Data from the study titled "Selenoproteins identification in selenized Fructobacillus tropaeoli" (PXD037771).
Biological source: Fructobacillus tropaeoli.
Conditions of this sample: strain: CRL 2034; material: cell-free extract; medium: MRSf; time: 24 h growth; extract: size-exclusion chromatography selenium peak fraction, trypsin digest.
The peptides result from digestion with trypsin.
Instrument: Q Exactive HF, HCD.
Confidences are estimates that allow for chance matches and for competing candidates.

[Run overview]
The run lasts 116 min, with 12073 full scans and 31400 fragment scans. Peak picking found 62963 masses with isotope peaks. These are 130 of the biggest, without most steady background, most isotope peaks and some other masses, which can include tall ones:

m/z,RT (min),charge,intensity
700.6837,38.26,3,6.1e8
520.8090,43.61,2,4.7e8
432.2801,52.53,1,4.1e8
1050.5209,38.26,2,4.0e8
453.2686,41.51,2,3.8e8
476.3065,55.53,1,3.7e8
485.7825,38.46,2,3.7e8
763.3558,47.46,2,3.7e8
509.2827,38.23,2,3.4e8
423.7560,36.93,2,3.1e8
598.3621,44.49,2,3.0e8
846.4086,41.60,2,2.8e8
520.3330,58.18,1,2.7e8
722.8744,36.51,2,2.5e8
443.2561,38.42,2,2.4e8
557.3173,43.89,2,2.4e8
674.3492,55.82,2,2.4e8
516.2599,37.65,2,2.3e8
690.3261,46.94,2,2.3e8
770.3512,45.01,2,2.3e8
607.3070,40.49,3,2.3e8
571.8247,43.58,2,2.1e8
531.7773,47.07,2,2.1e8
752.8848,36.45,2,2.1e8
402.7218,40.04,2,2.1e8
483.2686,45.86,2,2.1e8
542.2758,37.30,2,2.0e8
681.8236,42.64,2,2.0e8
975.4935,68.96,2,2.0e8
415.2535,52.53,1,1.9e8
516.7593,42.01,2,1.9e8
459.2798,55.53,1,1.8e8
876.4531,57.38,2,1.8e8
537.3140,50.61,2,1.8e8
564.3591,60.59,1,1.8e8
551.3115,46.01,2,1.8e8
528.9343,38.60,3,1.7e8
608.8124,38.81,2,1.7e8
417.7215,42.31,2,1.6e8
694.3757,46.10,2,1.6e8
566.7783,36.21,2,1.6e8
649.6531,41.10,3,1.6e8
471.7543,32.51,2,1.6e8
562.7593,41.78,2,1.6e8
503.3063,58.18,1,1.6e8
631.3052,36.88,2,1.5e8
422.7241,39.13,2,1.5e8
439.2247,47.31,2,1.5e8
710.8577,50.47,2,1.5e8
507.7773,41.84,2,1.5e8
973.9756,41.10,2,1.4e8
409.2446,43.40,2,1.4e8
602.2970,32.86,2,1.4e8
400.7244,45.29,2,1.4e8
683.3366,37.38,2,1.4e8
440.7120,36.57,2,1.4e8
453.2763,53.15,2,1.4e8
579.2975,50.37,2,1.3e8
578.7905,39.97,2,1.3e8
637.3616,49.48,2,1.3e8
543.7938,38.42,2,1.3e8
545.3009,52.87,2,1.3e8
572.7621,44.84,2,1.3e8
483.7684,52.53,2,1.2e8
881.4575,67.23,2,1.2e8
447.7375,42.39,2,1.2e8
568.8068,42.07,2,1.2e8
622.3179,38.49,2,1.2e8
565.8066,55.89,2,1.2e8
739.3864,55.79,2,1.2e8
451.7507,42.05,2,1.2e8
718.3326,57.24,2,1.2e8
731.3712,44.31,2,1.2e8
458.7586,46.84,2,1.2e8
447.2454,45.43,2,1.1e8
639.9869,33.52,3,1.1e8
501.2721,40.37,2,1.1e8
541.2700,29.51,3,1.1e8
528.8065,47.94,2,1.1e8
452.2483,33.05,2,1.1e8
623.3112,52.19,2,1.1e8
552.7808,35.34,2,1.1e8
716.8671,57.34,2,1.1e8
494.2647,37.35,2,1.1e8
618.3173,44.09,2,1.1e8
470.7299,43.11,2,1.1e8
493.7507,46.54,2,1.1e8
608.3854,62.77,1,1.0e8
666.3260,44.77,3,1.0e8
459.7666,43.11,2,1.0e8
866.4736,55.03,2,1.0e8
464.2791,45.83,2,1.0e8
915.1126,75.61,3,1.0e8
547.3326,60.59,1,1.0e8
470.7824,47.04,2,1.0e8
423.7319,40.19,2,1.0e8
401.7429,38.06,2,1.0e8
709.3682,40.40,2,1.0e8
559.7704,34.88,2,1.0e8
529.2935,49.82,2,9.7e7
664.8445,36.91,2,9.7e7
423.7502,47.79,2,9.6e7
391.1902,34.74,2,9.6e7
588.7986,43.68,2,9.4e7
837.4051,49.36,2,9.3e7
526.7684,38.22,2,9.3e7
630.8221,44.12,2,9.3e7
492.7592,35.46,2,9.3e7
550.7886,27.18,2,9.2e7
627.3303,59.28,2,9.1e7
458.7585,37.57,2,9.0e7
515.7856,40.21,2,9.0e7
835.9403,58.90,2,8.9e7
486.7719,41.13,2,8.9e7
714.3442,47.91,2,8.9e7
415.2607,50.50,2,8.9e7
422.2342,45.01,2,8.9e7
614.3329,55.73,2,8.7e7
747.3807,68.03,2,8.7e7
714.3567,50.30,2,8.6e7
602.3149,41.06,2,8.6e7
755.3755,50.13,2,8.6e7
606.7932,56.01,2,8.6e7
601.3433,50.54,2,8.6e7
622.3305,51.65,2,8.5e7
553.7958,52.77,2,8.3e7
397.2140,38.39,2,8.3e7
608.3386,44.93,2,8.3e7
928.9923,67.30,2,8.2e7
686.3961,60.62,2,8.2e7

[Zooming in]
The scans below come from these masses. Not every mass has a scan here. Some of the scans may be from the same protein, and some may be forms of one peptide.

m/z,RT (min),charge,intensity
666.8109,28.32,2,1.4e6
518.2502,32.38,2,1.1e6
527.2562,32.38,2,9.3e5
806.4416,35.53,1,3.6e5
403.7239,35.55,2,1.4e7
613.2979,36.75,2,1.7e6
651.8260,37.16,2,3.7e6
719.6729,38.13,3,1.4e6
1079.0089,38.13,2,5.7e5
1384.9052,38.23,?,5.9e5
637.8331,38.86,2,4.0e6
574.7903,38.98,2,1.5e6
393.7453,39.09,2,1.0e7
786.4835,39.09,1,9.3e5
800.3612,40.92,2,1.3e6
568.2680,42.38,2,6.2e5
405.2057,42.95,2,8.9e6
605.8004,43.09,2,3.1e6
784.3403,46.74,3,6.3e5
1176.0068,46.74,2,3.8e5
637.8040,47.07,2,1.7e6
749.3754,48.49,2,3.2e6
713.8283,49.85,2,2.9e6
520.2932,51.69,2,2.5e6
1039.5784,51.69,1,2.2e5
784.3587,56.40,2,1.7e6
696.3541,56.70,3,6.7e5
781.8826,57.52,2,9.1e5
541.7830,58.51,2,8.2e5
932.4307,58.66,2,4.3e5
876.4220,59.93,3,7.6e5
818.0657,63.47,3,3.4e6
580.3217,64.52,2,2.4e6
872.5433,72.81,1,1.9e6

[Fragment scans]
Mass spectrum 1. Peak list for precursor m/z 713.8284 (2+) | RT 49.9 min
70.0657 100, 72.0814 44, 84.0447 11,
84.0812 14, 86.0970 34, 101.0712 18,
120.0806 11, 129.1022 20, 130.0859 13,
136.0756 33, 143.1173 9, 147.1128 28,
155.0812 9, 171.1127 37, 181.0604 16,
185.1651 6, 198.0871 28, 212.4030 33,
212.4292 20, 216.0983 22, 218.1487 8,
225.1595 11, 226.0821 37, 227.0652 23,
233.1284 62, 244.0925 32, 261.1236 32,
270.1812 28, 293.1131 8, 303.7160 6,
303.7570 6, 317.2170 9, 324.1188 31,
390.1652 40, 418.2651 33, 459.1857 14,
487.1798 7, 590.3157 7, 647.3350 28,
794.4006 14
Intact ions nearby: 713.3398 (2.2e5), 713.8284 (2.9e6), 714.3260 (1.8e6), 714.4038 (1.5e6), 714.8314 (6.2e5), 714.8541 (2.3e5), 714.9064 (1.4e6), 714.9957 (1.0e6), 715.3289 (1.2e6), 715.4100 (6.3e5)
Peptide call: QDPYEFGGDTGLK (99%)
From: Arabinogalactan endo-beta-1,4-galactanase (R53137_KAKDMLNK_00482, A0ABN9YN89)
Interpreted peaks:
P immonium	70.0657
E-H2O immonium	84.0447
K-NH3 immonium	84.0812
L/I immonium	86.0970
a1	101.0712
F immonium	120.0806
y1-H2O	129.1022
y1-NH3	130.0859
Y immonium	136.0756
int(GL-CO)	143.1173
y1	147.1128
int(GL)	171.1127
a2	216.0983
b2-H2O	226.0821
b2-NH3	227.0652
int(PY-CO)	233.1284
b2	244.0925
int(PY)	261.1236
int(YE)	293.1131
y3	317.2170
b3-NH3	324.1188
int(PYE)	390.1652
y4	418.2651
b4-NH3	487.1798
y6	590.3157
y7	647.3350
y8	794.4006

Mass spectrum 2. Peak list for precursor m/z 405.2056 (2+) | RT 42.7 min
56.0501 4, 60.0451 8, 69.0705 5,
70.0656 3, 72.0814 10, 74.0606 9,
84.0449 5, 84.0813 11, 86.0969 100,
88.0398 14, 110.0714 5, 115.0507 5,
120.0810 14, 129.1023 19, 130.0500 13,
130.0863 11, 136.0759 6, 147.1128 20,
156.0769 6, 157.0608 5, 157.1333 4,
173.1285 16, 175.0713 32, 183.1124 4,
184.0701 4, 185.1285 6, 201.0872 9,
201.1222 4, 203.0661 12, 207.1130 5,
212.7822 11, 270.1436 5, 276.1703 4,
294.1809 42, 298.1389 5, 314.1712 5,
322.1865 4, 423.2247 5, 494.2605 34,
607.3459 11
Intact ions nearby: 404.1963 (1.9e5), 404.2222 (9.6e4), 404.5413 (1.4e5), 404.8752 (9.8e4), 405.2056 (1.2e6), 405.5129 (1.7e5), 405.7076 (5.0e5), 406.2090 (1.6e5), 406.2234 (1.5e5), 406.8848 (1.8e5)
Peptide call: DSIAEFK (99%)
From: GatB/Yqey domain-containing protein (FTRO_0011120, A0A3F3HBC8)
Interpreted peaks:
S immonium	60.0451
E-H2O immonium	84.0449
K-NH3 immonium	84.0813
L/I immonium	86.0969
a1	88.0398
F immonium	120.0810
y1-H2O	129.1023
y1-NH3	130.0863
y1	147.1128
int(IA-CO)	157.1333
int(SI-CO)	173.1285
a2	175.0713
int(SI-H2O)	183.1124
int(IA)	185.1285
int(AE)	201.0872
int(SI)	201.1222
b2	203.0661
y2-H2O	276.1703
y2	294.1809
b3-H2O	298.1389
int(IAE)	314.1712
y3	423.2247
y4	494.2605
y5	607.3459

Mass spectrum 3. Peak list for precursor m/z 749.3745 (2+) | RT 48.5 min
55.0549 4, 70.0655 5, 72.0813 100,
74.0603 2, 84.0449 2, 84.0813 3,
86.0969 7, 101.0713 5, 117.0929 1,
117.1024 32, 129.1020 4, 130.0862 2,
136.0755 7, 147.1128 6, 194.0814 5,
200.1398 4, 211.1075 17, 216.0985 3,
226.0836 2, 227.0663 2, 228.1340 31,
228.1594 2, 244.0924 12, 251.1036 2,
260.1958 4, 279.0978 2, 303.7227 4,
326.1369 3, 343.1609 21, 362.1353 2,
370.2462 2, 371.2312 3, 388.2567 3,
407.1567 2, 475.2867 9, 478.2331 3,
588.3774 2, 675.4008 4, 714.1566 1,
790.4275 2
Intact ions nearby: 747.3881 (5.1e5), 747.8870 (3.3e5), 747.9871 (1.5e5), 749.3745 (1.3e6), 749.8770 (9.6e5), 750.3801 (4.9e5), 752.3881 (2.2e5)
Peptide call: VQDYTTDSLSQLK (99%)
From: Arabinogalactan endo-beta-1,4-galactanase (R53137_KAKDMLNK_00482, A0ABN9YN89)
Interpreted peaks:
V immonium	72.0813
T immonium	74.0603
Q-NH3 immonium	84.0449
K-NH3 immonium	84.0813
L/I immonium	86.0969
Q immonium	101.0713
y1-H2O	129.1020
y1-NH3	130.0862
Y immonium	136.0755
y1	147.1128
a2	200.1398
b2-NH3	211.1075
int(SQ)	216.0985
b2	228.1340
int(QD)	244.0924
int(DY-CO)	251.1036
y2	260.1958
int(DY)	279.0978
b3-NH3	326.1369
b3	343.1609
y3-H2O	370.2462
y3-NH3	371.2312
y3	388.2567
int(QDY)	407.1567
y4	475.2867
y5	588.3774
y6	675.4008
y7	790.4275

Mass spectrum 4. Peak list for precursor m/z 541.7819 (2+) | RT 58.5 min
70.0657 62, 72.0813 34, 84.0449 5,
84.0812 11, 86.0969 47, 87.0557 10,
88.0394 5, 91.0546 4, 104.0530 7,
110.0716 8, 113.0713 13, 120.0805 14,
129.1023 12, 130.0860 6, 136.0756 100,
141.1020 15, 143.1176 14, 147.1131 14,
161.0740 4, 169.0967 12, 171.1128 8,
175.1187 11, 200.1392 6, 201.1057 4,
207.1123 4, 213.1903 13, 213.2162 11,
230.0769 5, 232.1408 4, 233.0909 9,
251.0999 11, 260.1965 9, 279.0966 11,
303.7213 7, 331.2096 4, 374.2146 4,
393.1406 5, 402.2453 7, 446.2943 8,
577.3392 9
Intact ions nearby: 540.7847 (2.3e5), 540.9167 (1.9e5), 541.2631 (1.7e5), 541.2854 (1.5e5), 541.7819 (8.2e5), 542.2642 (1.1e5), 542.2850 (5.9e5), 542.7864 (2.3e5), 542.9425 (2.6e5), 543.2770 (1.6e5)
Peptide call: YDNIMSVLK (99%)
From: Arabinogalactan endo-beta-1,4-galactanase (R53137_KAKDMLNK_00482, A0ABN9YN89)
Interpreted peaks:
V immonium	72.0813
K-NH3 immonium	84.0812
L/I immonium	86.0969
N immonium	87.0557
D immonium	88.0394
M immonium	104.0530
y1-H2O	129.1023
y1-NH3	130.0860
Y immonium	136.0756
y1	147.1131
int(DN)	230.0769
a2	251.0999
y2	260.1965
b2	279.0966
b3	393.1406
y4	446.2943
y5	577.3392

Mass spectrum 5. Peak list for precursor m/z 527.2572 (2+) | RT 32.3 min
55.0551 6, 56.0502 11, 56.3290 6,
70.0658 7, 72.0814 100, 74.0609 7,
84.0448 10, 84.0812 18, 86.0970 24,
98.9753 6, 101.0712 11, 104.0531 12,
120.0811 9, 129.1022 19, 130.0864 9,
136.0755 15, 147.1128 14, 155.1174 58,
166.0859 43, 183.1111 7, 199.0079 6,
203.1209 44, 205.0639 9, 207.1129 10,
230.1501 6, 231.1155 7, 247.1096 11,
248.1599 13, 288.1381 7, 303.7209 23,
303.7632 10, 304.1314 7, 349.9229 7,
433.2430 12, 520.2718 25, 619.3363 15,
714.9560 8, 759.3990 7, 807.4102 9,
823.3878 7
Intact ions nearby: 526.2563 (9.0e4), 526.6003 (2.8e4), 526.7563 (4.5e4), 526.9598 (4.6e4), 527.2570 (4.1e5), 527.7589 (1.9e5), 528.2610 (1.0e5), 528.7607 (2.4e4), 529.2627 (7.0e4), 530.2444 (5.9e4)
Peptide call: VMGM[Oxidation]VSGQTK (70%); VM[Oxidation]GMVSGQTK (25%)
The peaks do not settle the modification site.
From: GatB/Yqey domain-containing protein (FTRO_0011120, A0A3F3HBC8)
Interpreted peaks, taking the likeliest candidate:
V immonium	72.0814
T immonium	74.0609
Q-NH3 immonium	84.0448
K-NH3 immonium	84.0812
Q immonium	101.0712
M immonium	104.0531
y1-H2O	129.1022
y1-NH3	130.0864
y1	147.1128
a2	203.1209
int(GM[Oxidation])	205.0639
y2-H2O	230.1501
b2	231.1155
int(M[Oxidation]V)	247.1096
y2	248.1599
b3	288.1381
int(GM[Oxidation]V)	304.1314
y4	433.2430
y5	520.2718
y6	619.3363
y8-CH4SO	759.3990
y8	823.3878

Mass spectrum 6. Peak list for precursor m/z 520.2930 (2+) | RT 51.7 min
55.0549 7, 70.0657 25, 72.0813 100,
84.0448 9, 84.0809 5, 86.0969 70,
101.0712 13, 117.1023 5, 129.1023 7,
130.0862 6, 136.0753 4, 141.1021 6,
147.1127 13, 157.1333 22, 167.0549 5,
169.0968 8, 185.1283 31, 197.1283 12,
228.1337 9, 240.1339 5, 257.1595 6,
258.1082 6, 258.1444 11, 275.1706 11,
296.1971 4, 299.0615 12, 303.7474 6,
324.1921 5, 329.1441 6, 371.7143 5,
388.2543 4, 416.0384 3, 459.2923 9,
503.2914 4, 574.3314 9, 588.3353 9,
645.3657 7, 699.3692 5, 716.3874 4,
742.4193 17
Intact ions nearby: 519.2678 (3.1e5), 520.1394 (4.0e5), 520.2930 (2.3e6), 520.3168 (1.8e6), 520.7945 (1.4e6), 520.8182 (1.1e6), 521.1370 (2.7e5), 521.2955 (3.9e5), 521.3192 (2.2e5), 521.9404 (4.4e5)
Peptide call: [Gln->pyro-Glu]-QIVQEAIQK (99%)
From: GatB/Yqey domain-containing protein (FTRO_0011120, A0A3F3HBC8)
Interpreted peaks:
V immonium	72.0813
a1	84.0448
K-NH3 immonium	84.0809
L/I immonium	86.0969
Q immonium	101.0712
y1-H2O	129.1023
y1-NH3	130.0862
y1	147.1127
a2	197.1283
int(VQ)	228.1337
y2-H2O	257.1595
int(QE)	258.1082
y2-NH3	258.1444
y2	275.1706
a3	296.1971
b3	324.1921
int(QEA)	329.1441
y3	388.2543
y4	459.2923
y5	588.3353
y6-NH3	699.3692
y6	716.3874
Probable second peptide in the scan: AIIPAAGLGTR/2 at m/z 520.32, with b2 185.1283, y5 503.2914, y6 574.3314, y7 645.3657, y8 742.4193

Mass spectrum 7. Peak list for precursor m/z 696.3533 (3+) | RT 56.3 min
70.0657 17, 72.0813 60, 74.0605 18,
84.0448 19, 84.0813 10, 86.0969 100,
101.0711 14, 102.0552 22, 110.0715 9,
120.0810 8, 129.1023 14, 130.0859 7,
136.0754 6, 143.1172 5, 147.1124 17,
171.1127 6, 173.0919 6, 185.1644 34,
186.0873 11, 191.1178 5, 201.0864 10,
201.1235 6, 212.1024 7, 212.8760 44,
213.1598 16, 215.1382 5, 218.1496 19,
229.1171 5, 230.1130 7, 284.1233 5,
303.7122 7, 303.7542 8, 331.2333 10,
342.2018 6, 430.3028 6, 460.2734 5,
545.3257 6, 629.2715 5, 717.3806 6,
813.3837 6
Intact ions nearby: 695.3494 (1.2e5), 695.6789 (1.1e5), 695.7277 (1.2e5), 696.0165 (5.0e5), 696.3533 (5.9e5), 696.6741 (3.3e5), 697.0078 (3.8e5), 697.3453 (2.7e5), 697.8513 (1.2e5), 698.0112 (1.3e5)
Peptide call: AGNRDDLAEATQGELDVLAK via the M+1 peak (90%)
From: GatB/Yqey domain-containing protein (FTRO_0011120, A0A3F3HBC8)
Interpreted peaks:
V immonium	72.0813
y1^2	74.0605
E-H2O immonium	84.0448
K-NH3 immonium	84.0813
L/I immonium	86.0969
a2	101.0711
E immonium	102.0552
y1-H2O	129.1023
y1-NH3	130.0859
y1	147.1124
int(AT)	173.0919
int(VL-CO)	185.1644
int(QG)	186.0873
int(AE)	201.0864
y2-NH3	201.1235
int(TQ-H2O)	212.1024
int(VL)	213.1598
y2	218.1496
int(DL)	229.1171
int(TQ)	230.1130
y3	331.2333
y4	430.3028
y5	545.3257
b8	813.3837

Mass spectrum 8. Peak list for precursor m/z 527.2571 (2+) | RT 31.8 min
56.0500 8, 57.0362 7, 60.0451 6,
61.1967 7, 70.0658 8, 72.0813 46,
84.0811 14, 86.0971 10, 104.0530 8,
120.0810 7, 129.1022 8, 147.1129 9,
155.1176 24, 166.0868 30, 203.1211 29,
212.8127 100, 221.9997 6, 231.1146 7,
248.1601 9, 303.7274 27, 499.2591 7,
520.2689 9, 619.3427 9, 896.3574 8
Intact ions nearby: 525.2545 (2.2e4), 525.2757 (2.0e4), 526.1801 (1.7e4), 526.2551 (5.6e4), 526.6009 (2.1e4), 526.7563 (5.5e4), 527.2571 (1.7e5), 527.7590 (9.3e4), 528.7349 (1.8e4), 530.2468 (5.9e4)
Peptide call: VMGM[Oxidation]VSGQTK (95%)
From: GatB/Yqey domain-containing protein (FTRO_0011120, A0A3F3HBC8)
Interpreted peaks:
S immonium	60.0451
V immonium	72.0813
K-NH3 immonium	84.0811
M immonium	104.0530
y1-H2O	129.1022
y1	147.1129
a2	203.1211
b2	231.1146
y2	248.1601
y5	520.2689
y6	619.3427

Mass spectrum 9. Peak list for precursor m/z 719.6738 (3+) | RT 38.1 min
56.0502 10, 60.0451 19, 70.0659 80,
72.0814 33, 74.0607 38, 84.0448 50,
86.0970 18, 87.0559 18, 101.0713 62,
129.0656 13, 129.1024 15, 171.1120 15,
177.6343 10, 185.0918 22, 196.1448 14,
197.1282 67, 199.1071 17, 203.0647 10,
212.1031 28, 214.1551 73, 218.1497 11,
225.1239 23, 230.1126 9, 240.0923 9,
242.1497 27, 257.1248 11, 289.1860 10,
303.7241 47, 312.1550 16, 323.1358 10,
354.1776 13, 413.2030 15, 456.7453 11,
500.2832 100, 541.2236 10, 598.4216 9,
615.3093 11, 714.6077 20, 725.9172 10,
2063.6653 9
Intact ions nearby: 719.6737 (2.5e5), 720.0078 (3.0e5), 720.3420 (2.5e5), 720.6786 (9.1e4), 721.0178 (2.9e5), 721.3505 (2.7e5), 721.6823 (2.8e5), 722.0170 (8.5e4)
Peptide call: QISDDNNQQTTPTVDPNAAK (90%)
From: Arabinogalactan endo-beta-1,4-galactanase (R53137_KAKDMLNK_00482, A0ABN9YN89)
Interpreted peaks:
S immonium	60.0451
P immonium	70.0659
V immonium	72.0814
y1^2	74.0607
Q-NH3 immonium	84.0448
L/I immonium	86.0970
N immonium	87.0559
a1	101.0713
y1-H2O	129.1024
int(TP-CO)	171.1120
int(TP)	199.1071
int(SD)	203.0647
int(PN)	212.1031
a2	214.1551
y2	218.1497
b2-NH3	225.1239
int(QT)	230.1126
b2	242.1497
int(QQ)	257.1248
y3	289.1860
b3-NH3	312.1550
int(PNAA)	354.1776
int(PTVD)	413.2030
y9^2	456.7453
y5	500.2832
b5-H2O	541.2236
y6	615.3093

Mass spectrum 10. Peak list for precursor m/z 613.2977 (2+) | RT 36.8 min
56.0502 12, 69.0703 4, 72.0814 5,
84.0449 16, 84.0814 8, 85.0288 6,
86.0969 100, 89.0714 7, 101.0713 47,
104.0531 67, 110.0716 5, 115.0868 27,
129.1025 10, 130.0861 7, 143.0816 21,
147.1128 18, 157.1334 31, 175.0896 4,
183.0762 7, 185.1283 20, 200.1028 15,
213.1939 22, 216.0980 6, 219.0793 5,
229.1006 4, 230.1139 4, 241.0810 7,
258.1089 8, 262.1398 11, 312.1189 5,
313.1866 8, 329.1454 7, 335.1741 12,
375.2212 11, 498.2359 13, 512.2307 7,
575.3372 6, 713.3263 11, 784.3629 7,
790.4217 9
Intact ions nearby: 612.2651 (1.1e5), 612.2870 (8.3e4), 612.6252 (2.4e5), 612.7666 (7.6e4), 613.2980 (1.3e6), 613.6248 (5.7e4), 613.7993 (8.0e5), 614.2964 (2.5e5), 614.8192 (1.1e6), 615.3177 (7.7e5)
Peptide call: IAQEASQYGMK (99%)
From: Arabinogalactan endo-beta-1,4-galactanase (R53137_KAKDMLNK_00482, A0ABN9YN89)
Interpreted peaks:
E-H2O immonium	84.0449
K-NH3 immonium	84.0814
L/I immonium	86.0969
Q immonium	101.0713
M immonium	104.0531
y1-H2O	129.1025
y1-NH3	130.0861
y1	147.1128
a2	157.1334
b2	185.1283
int(AQ)	200.1028
int(SQ)	216.0980
int(QE-CO)	230.1139
int(QE)	258.1089
b3	313.1866
int(AQE)	329.1454
y3	335.1741
y4	498.2359
y9-H2O^2	512.2307
y6	713.3263
y7	784.3629

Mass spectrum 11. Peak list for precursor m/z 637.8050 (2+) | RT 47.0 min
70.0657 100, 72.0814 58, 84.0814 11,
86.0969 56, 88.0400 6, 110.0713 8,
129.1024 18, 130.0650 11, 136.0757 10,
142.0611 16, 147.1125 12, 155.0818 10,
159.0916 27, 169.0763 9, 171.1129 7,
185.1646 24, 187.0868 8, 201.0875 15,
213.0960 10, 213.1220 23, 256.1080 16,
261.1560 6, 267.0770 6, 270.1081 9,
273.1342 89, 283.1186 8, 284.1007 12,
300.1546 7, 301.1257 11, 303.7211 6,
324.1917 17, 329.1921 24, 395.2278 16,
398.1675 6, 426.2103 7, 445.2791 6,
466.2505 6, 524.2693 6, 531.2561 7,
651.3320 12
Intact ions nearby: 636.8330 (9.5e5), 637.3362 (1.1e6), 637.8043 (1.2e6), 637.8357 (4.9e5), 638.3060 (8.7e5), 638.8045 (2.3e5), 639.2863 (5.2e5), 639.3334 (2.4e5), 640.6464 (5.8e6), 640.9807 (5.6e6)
Peptide call: NWPTDTDALNK (55%); something unlisted (45%)
From: Arabinogalactan endo-beta-1,4-galactanase (R53137_KAKDMLNK_00482, A0ABN9YN89), if the peptide is right
Interpreted peaks:
P immonium	70.0657
K-NH3 immonium	84.0814
L/I immonium	86.0969
D immonium	88.0400
y1-H2O	129.1024
y1	147.1125
W immonium	159.0916
y2	261.1560
a2	273.1342
b2-H2O	283.1186
b2-NH3	284.1007
int(DAL)	300.1546
b2	301.1257
y4	445.2791

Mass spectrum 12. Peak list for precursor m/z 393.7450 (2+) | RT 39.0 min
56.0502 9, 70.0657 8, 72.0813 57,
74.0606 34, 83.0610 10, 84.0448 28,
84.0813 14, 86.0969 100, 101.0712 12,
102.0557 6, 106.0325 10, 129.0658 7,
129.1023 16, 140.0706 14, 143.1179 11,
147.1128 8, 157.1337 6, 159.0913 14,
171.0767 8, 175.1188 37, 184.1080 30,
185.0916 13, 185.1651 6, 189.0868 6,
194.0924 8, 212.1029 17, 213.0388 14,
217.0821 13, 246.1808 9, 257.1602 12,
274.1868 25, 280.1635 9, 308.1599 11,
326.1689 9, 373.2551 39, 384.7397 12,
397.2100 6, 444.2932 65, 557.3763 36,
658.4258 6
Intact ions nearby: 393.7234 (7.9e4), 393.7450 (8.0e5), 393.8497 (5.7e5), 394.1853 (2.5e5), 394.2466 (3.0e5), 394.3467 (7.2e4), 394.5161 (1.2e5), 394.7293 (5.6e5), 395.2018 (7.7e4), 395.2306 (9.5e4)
Peptide call: QTLAVVR (99%)
From: GatB/Yqey domain-containing protein (FTRO_0011120, A0A3F3HBC8)
Interpreted peaks:
V immonium	72.0813
T immonium	74.0606
Q-NH3 immonium	84.0448
L/I immonium	86.0969
a1	101.0712
y1	175.1188
b2-H2O	212.1029
y2-NH3	257.1602
y2	274.1868
b3-NH3	326.1689
y3	373.2551
precursor-H2O^2	384.7397
b4-NH3	397.2100
y4	444.2932
y5	557.3763
y6	658.4258

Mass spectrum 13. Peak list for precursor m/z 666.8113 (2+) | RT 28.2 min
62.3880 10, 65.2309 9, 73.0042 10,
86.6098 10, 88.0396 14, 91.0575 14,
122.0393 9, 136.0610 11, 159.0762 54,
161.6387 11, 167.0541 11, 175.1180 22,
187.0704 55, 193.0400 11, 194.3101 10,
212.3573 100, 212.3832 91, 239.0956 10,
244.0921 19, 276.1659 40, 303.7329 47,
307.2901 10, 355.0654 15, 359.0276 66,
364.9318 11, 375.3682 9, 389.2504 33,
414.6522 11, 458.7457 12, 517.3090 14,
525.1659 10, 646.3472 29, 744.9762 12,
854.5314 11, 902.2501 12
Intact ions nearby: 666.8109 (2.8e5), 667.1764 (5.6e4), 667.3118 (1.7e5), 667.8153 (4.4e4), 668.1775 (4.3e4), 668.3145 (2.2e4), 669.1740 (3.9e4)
Peptide call: DAGNSNQEQLTR (99%)
From: Arabinogalactan endo-beta-1,4-galactanase (R53137_KAKDMLNK_00482, A0ABN9YN89)
Interpreted peaks:
a1	88.0396
a2	159.0762
y1	175.1180
b2	187.0704
b3	244.0921
y2	276.1659
y3	389.2504
y4	517.3090
y5	646.3472

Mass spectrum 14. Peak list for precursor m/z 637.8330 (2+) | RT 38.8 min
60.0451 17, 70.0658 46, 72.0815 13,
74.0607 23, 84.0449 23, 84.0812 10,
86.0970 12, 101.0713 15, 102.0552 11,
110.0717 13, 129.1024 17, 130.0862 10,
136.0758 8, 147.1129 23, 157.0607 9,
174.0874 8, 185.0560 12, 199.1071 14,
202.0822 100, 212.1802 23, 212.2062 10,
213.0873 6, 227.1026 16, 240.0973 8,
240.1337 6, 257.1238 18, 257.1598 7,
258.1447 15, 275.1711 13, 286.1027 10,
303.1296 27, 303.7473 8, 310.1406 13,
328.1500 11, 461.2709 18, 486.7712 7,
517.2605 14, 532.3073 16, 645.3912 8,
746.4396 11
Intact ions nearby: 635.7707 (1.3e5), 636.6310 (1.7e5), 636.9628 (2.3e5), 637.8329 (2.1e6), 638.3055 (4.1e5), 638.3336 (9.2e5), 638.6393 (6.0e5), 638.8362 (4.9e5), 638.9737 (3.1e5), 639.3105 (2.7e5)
Peptide call: SNTPETLASVQK (99%)
From: Arabinogalactan endo-beta-1,4-galactanase (R53137_KAKDMLNK_00482, A0ABN9YN89)
Interpreted peaks:
a1	60.0451
P immonium	70.0658
V immonium	72.0815
T immonium	74.0607
E-H2O immonium	84.0449
K-NH3 immonium	84.0812
L/I immonium	86.0970
Q immonium	101.0713
E immonium	102.0552
y1-H2O	129.1024
y1-NH3	130.0862
y1	147.1129
a2	174.0874
b2-NH3	185.0560
int(TP)	199.1071
b2	202.0822
int(PE)	227.1026
y2-H2O	257.1598
y2-NH3	258.1447
y2	275.1711
b3-NH3	286.1027
b3	303.1296
int(TPE-H2O)	310.1406
int(TPE)	328.1500
y4	461.2709
y9^2	486.7712
y5	532.3073
y6	645.3912
y7	746.4396

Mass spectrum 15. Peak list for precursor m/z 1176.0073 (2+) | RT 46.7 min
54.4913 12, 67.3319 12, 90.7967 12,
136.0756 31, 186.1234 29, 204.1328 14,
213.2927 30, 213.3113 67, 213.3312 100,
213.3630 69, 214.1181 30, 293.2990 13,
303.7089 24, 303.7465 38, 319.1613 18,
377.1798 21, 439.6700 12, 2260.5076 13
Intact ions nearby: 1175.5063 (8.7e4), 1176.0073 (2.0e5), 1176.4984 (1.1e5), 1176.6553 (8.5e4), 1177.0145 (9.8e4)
Peptide call: NVYYDQNGDMQYGQQNIDGK via the M+1 peak (60%); something unlisted (40%)
From: Arabinogalactan endo-beta-1,4-galactanase (R53137_KAKDMLNK_00482, A0ABN9YN89), if the peptide is right
Interpreted peaks:
Y immonium	136.0756
a2	186.1234
y2	204.1328
b2	214.1181
y3	319.1613
b3	377.1798

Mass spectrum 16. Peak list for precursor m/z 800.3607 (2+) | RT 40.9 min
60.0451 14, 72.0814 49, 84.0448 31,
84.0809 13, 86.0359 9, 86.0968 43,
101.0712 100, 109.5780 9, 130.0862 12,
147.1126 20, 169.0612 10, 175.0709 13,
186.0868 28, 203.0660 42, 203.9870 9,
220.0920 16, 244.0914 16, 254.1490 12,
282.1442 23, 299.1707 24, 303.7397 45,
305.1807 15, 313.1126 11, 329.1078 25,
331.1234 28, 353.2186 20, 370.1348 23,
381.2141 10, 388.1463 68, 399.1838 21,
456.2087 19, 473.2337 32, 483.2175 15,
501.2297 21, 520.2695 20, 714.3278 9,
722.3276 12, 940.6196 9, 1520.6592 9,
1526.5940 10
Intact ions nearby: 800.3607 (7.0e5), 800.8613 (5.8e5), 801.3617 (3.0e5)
Peptide call: SDQGLVDYSDTNGTK (99%)
From: Arabinogalactan endo-beta-1,4-galactanase (R53137_KAKDMLNK_00482, A0ABN9YN89)
Interpreted peaks:
a1	60.0451
V immonium	72.0814
Q-NH3 immonium	84.0448
K-NH3 immonium	84.0809
L/I immonium	86.0968
Q immonium	101.0712
y1-NH3	130.0862
y1	147.1126
a2	175.0709
int(QG)	186.0868
b2	203.0660
int(DQ)	244.0914
int(QGL)	299.1707
y3	305.1807
b3-H2O	313.1126
b3	331.1234
b4-H2O	370.1348
b4	388.1463
a5	473.2337
b5-H2O	483.2175
b5	501.2297
y5	520.2695
y7	722.3276

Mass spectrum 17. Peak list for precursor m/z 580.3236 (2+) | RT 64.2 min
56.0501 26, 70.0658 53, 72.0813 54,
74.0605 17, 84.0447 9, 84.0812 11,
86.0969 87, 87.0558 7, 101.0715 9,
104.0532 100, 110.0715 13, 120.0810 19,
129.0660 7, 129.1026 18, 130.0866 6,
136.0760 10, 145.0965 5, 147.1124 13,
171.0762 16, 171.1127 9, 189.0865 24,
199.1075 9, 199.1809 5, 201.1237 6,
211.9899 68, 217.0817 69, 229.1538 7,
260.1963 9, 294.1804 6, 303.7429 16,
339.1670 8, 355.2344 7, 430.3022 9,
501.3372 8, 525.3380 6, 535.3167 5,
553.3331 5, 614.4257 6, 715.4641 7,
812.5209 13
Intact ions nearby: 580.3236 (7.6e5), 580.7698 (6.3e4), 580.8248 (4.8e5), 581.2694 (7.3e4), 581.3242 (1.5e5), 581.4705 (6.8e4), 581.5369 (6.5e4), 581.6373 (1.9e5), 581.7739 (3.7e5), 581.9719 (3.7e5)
Peptide call: TDMPTIAGLLK (99%)
From: Arabinogalactan endo-beta-1,4-galactanase (R53137_KAKDMLNK_00482, A0ABN9YN89)
Interpreted peaks:
P immonium	70.0658
a1	74.0605
K-NH3 immonium	84.0812
L/I immonium	86.0969
int(AG-CO)	101.0715
M immonium	104.0532
int(AG)	129.0660
y1-H2O	129.1026
y1-NH3	130.0866
y1	147.1124
int(GL)	171.1127
a2	189.0865
int(PT)	199.1075
b2	217.0817
y2	260.1963
int(IAGL)	355.2344
y4	430.3022
y5	501.3372
int(PTIAGL)	553.3331
y6	614.4257
y7	715.4641
y8	812.5209

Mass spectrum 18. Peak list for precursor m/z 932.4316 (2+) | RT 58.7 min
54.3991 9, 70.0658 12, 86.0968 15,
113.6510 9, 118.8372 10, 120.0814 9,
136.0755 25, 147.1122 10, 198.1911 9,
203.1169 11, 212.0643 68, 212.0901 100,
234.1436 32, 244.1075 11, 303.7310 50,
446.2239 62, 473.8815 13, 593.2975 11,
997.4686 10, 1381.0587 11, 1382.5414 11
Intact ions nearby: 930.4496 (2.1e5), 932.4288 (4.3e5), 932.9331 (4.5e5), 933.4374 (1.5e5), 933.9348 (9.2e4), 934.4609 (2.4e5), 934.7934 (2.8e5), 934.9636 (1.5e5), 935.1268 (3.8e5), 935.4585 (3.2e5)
Peptide call: YGTGWASSAAVGYFPDSK (60%); something unlisted (40%)
From: Arabinogalactan endo-beta-1,4-galactanase (R53137_KAKDMLNK_00482, A0ABN9YN89), if the peptide is right
Interpreted peaks:
P immonium	70.0658
F immonium	120.0814
Y immonium	136.0755
y1	147.1122
y2	234.1436
y4	446.2239
y5	593.2975

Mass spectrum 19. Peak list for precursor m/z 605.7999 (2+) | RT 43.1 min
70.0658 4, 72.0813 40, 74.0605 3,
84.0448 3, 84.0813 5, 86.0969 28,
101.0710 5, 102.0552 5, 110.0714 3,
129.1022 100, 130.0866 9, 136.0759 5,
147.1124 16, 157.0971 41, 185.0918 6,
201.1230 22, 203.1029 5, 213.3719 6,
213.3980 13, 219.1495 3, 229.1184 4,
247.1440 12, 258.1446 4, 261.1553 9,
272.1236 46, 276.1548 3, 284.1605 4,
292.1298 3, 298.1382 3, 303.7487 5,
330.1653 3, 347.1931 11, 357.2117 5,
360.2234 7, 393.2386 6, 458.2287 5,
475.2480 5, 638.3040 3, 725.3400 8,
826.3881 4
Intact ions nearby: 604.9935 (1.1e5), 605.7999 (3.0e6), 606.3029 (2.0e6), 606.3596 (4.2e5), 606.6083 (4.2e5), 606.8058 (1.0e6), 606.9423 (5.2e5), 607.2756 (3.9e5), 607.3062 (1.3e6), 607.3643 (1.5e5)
Peptide call: GVDLTSYQAEK (99%)
From: Arabinogalactan endo-beta-1,4-galactanase (R53137_KAKDMLNK_00482, A0ABN9YN89)
Interpreted peaks:
V immonium	72.0813
T immonium	74.0605
E-H2O immonium	84.0448
K-NH3 immonium	84.0813
L/I immonium	86.0969
Q immonium	101.0710
E immonium	102.0552
a2	129.1022
y1-NH3	130.0866
Y immonium	136.0759
y1	147.1124
b2	157.0971
int(DL-CO)	201.1230
int(DL)	229.1184
y2-H2O	258.1446
b3	272.1236
y2	276.1548
int(YQ)	292.1298
y3-NH3	330.1653
y3	347.1931
y4-NH3	458.2287
y4	475.2480
y5	638.3040
y6	725.3400
y7	826.3881

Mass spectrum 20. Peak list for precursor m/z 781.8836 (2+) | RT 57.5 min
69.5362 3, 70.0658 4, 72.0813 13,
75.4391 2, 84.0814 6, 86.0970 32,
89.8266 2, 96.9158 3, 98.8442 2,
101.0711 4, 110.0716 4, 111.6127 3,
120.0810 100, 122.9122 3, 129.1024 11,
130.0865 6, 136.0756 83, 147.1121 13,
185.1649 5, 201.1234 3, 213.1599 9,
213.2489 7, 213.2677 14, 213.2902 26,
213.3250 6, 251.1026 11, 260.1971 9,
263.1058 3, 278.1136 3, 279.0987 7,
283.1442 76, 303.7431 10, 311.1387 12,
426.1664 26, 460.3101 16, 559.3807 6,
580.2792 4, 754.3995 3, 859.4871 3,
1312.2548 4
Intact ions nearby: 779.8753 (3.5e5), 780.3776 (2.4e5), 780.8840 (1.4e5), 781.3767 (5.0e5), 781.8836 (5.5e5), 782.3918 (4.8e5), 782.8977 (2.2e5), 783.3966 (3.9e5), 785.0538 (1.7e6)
Peptide call: FYDYNGNEVSLLK via the M+1 peak (99%)
From: Arabinogalactan endo-beta-1,4-galactanase (R53137_KAKDMLNK_00482, A0ABN9YN89)
Interpreted peaks:
V immonium	72.0813
K-NH3 immonium	84.0814
L/I immonium	86.0970
F immonium	120.0810
y1-H2O	129.1024
y1-NH3	130.0865
Y immonium	136.0756
y1	147.1121
int(SL)	201.1234
int(YD-CO)	251.1026
y2	260.1971
int(YN)	278.1136
int(YD)	279.0987
a2	283.1442
b2	311.1387
b3	426.1664
y4	460.3101
y5	559.3807
y8	859.4871

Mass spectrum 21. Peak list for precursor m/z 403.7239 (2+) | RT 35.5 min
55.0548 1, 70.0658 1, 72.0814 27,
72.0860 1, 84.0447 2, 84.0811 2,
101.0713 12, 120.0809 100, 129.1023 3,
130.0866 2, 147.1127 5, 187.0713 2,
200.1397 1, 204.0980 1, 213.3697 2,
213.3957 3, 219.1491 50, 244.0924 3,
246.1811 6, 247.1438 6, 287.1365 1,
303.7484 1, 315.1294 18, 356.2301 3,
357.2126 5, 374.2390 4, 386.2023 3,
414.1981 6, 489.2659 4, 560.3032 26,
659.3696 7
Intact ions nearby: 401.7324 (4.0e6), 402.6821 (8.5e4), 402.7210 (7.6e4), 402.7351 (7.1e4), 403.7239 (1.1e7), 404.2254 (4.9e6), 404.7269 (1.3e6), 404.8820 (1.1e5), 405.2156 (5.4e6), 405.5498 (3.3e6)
Peptide call: FVADQVK (99%)
From: GatB/Yqey domain-containing protein (FTRO_0011120, A0A3F3HBC8)
Interpreted peaks:
V immonium	72.0814
Q-NH3 immonium	84.0447
K-NH3 immonium	84.0811
Q immonium	101.0713
F immonium	120.0809
y1-H2O	129.1023
y1-NH3	130.0866
y1	147.1127
int(AD)	187.0713
a2	219.1491
int(DQ)	244.0924
y2	246.1811
b2	247.1438
int(ADQ)	315.1294
y3-H2O	356.2301
y3-NH3	357.2126
y3	374.2390
int(VADQ)	414.1981
y4	489.2659
y5	560.3032
y6	659.3696

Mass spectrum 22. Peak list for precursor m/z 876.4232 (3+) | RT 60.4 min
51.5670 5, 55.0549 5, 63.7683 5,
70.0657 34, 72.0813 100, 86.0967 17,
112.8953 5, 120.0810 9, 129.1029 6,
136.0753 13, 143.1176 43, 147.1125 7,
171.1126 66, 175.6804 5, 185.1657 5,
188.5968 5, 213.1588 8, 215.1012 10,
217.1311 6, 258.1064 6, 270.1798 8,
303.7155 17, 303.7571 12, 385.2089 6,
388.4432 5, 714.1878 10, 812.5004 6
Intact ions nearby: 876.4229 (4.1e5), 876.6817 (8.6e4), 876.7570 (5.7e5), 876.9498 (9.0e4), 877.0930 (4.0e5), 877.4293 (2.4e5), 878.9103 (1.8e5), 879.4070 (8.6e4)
Peptide call: VAVDPFDAQGHPYGEGVPSLQNAMK (60%); something unlisted (40%)
From: Arabinogalactan endo-beta-1,4-galactanase (R53137_KAKDMLNK_00482, A0ABN9YN89), if the peptide is right
Interpreted peaks:
P immonium	70.0657
V immonium	72.0813
L/I immonium	86.0967
F immonium	120.0810
y1-H2O	129.1029
Y immonium	136.0753
a2	143.1176
y1	147.1125
b2	171.1126
int(VD)	215.1012
b3	270.1798
b4	385.2089

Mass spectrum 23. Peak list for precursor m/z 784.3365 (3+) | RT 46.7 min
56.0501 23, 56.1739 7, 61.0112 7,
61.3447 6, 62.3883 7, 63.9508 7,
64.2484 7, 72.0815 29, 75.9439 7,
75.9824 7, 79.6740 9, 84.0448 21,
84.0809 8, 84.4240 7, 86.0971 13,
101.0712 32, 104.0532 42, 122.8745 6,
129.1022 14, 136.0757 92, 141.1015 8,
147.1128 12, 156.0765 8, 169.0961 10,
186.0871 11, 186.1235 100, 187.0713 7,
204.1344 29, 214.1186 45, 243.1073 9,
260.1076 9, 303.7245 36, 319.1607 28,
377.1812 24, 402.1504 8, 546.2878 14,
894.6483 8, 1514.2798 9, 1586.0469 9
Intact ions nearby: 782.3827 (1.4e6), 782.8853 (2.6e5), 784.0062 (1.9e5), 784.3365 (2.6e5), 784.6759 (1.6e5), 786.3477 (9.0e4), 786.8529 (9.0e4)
Peptide call: NVYYDQN[Deamidated]GDMQYGQQNIDGK (65%); NVYYDQNGDMQ[Deamidated]YGQQNIDGK (5%); something unlisted (30%)
From: Arabinogalactan endo-beta-1,4-galactanase (R53137_KAKDMLNK_00482, A0ABN9YN89), if the peptide is right
Interpreted peaks, taking the likeliest candidate:
V immonium	72.0815
Q-NH3 immonium	84.0448
K-NH3 immonium	84.0809
L/I immonium	86.0971
Q immonium	101.0712
M immonium	104.0532
y1-H2O	129.1022
Y immonium	136.0757
y1	147.1128
int(GQ)	186.0871
a2	186.1235
y2	204.1344
b2	214.1186
int(QN)	243.1073
int(MQ)	260.1076
y3	319.1607
b3	377.1812
y5	546.2878

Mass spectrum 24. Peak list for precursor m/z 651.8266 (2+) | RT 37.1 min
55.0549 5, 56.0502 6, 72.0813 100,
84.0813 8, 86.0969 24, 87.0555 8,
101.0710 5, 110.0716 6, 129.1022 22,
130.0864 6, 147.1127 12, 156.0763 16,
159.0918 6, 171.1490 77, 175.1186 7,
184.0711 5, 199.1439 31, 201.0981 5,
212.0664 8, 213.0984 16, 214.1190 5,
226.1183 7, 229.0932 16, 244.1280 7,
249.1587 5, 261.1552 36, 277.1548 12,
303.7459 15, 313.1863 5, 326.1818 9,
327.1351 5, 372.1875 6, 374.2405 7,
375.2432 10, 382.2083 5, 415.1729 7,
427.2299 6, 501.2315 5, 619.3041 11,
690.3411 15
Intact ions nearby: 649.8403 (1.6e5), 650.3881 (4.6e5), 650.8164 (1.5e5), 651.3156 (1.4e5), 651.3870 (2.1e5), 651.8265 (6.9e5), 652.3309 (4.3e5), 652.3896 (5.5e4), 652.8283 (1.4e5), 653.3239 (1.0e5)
Peptide call: VVNNWATQENK (99%)
From: Arabinogalactan endo-beta-1,4-galactanase (R53137_KAKDMLNK_00482, A0ABN9YN89)
Interpreted peaks:
V immonium	72.0813
K-NH3 immonium	84.0813
N immonium	87.0555
Q immonium	101.0710
y1-H2O	129.1022
y1-NH3	130.0864
y1	147.1127
W immonium	159.0918
a2	171.1490
b2	199.1439
int(NN-CO)	201.0981
int(VN)	214.1190
int(NN)	229.0932
y2-NH3	244.1280
y2	261.1552
b3	313.1863
y3-H2O	372.1875
int(NNW)	415.1729
b4	427.2299
y4-NH3	501.2315
y5	619.3041
y6	690.3411

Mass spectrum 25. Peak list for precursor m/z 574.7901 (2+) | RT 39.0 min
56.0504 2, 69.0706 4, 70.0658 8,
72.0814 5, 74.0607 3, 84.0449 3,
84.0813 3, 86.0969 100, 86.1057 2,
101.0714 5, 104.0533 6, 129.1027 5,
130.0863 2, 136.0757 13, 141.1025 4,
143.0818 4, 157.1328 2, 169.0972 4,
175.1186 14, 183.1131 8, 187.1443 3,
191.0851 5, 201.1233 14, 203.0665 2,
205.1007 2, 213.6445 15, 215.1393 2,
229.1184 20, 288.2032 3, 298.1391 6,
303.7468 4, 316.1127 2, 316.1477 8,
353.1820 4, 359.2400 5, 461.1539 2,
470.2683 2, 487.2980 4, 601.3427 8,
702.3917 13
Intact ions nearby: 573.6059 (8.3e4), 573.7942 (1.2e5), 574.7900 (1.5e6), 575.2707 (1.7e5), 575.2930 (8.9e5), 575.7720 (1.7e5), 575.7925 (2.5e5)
Peptide call: IDSMTNQAIR (99%)
From: Arabinogalactan endo-beta-1,4-galactanase (R53137_KAKDMLNK_00482, A0ABN9YN89)
Interpreted peaks:
T immonium	74.0607
Q-NH3 immonium	84.0449
L/I immonium	86.0969
Q immonium	101.0714
M immonium	104.0533
y1	175.1186
a2	201.1233
int(DS)	203.0665
b2	229.1184
y2	288.2032
b3-H2O	298.1391
b3	316.1477
y3	359.2400
y4-NH3	470.2683
y4	487.2980
y5	601.3427
y6	702.3917

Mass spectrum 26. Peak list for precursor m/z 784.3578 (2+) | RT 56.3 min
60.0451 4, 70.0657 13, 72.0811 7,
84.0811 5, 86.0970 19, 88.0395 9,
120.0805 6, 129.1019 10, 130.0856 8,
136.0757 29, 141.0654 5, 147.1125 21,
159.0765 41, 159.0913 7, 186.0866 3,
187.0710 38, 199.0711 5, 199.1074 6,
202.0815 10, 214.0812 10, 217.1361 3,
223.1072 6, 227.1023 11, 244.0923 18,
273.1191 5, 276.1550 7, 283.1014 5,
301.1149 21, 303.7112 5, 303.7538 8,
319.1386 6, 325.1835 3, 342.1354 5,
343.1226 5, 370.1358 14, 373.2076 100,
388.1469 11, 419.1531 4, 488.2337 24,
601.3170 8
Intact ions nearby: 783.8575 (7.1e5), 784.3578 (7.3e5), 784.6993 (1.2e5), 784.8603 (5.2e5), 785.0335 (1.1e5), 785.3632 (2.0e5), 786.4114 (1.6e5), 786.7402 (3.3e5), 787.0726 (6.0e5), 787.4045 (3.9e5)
Peptide call: DAGGSYTGAWLDPEK via the M+1 peak (99%)
From: Arabinogalactan endo-beta-1,4-galactanase (R53137_KAKDMLNK_00482, A0ABN9YN89)
Interpreted peaks:
S immonium	60.0451
P immonium	70.0657
K-NH3 immonium	84.0811
L/I immonium	86.0970
a1	88.0395
y1-H2O	129.1019
y1-NH3	130.0856
Y immonium	136.0757
y1	147.1125
a2	159.0765
W immonium	159.0913
int(AGG)	186.0866
b2	187.0710
int(PE-CO)	199.1074
int(GGS)	202.0815
int(PE)	227.1023
b3	244.0923
a4	273.1191
y2	276.1550
b4-H2O	283.1014
b4	301.1149
b5-H2O	370.1358
y3	373.2076
b5	388.1469
y4	488.2337
y5	601.3170

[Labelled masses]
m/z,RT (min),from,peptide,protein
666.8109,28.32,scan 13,DAGNSNQEQLTR,"Arabinogalactan endo-beta-1,4-galactanase (A0ABN9YN89)"
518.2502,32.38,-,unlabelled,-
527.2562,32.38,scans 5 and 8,VMGM[Oxidation]VSGQTK,GatB/Yqey domain-containing protein (A0A3F3HBC8)
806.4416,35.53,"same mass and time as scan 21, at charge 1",FVADQVK,GatB/Yqey domain-containing protein (A0A3F3HBC8)
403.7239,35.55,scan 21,FVADQVK,GatB/Yqey domain-containing protein (A0A3F3HBC8)
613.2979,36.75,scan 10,IAQEASQYGMK,"Arabinogalactan endo-beta-1,4-galactanase (A0ABN9YN89)"
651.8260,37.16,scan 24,VVNNWATQENK,"Arabinogalactan endo-beta-1,4-galactanase (A0ABN9YN89)"
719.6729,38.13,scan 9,QISDDNNQQTTPTVDPNAAK,"Arabinogalactan endo-beta-1,4-galactanase (A0ABN9YN89)"
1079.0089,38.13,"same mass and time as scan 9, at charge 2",QISDDNNQQTTPTVDPNAAK,"Arabinogalactan endo-beta-1,4-galactanase (A0ABN9YN89)"
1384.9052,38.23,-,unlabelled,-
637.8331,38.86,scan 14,SNTPETLASVQK,"Arabinogalactan endo-beta-1,4-galactanase (A0ABN9YN89)"
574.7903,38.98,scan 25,IDSMTNQAIR,"Arabinogalactan endo-beta-1,4-galactanase (A0ABN9YN89)"
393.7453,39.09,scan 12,QTLAVVR,GatB/Yqey domain-containing protein (A0A3F3HBC8)
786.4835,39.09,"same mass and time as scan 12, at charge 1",QTLAVVR,GatB/Yqey domain-containing protein (A0A3F3HBC8)
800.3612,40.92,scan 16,SDQGLVDYSDTNGTK,"Arabinogalactan endo-beta-1,4-galactanase (A0ABN9YN89)"
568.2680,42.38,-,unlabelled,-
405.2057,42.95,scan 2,DSIAEFK,GatB/Yqey domain-containing protein (A0A3F3HBC8)
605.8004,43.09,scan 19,GVDLTSYQAEK,"Arabinogalactan endo-beta-1,4-galactanase (A0ABN9YN89)"
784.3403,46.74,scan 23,NVYYDQN[Deamidated]GDMQYGQQNIDGK (uncertain),"Arabinogalactan endo-beta-1,4-galactanase (A0ABN9YN89), if the peptide is right"
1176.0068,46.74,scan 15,NVYYDQNGDMQYGQQNIDGK via the M+1 peak (uncertain),"Arabinogalactan endo-beta-1,4-galactanase (A0ABN9YN89), if the peptide is right"
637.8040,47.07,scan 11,NWPTDTDALNK (uncertain),"Arabinogalactan endo-beta-1,4-galactanase (A0ABN9YN89), if the peptide is right"
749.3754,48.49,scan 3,VQDYTTDSLSQLK,"Arabinogalactan endo-beta-1,4-galactanase (A0ABN9YN89)"
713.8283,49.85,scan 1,QDPYEFGGDTGLK,"Arabinogalactan endo-beta-1,4-galactanase (A0ABN9YN89)"
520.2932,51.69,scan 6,[Gln->pyro-Glu]-QIVQEAIQK,GatB/Yqey domain-containing protein (A0A3F3HBC8)
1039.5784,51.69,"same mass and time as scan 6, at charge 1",[Gln->pyro-Glu]-QIVQEAIQK,GatB/Yqey domain-containing protein (A0A3F3HBC8)
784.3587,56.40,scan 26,DAGGSYTGAWLDPEK via the M+1 peak,"Arabinogalactan endo-beta-1,4-galactanase (A0ABN9YN89)"
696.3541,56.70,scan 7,AGNRDDLAEATQGELDVLAK via the M+1 peak,GatB/Yqey domain-containing protein (A0A3F3HBC8)
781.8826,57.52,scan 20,FYDYNGNEVSLLK via the M+1 peak,"Arabinogalactan endo-beta-1,4-galactanase (A0ABN9YN89)"
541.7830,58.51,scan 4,YDNIMSVLK,"Arabinogalactan endo-beta-1,4-galactanase (A0ABN9YN89)"
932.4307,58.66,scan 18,YGTGWASSAAVGYFPDSK (uncertain),"Arabinogalactan endo-beta-1,4-galactanase (A0ABN9YN89), if the peptide is right"
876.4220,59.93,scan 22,VAVDPFDAQGHPYGEGVPSLQNAMK (uncertain),"Arabinogalactan endo-beta-1,4-galactanase (A0ABN9YN89), if the peptide is right"
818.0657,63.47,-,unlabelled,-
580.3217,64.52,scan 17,TDMPTIAGLLK,"Arabinogalactan endo-beta-1,4-galactanase (A0ABN9YN89)"
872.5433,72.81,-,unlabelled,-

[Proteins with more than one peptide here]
- Scans 1, 3, 4, 9, 10, 13, 14, 16, 17, 19, 20, 24, 25 and 26: 14 peptides of Arabinogalactan endo-beta-1,4-galactanase (R53137_KAKDMLNK_00482, A0ABN9YN89). These scans cover residues 55-80, 210-220, 324-336, 359-369, 575-607, 616-625, 642-654, 693-703, 777-791, 827-835, 858-869 and 1019-1030 of its 1398 residues. Scans 11, 15, 18, 22 and 23 may belong here too.
- Scans 2, 5, 6, 7, 8, 12 and 21: 6 peptides of GatB/Yqey domain-containing protein (FTRO_0011120, A0A3F3HBC8). These scans cover residues 21-27, 62-88, 101-109, 121-130 and 137-143 of its 148 residues.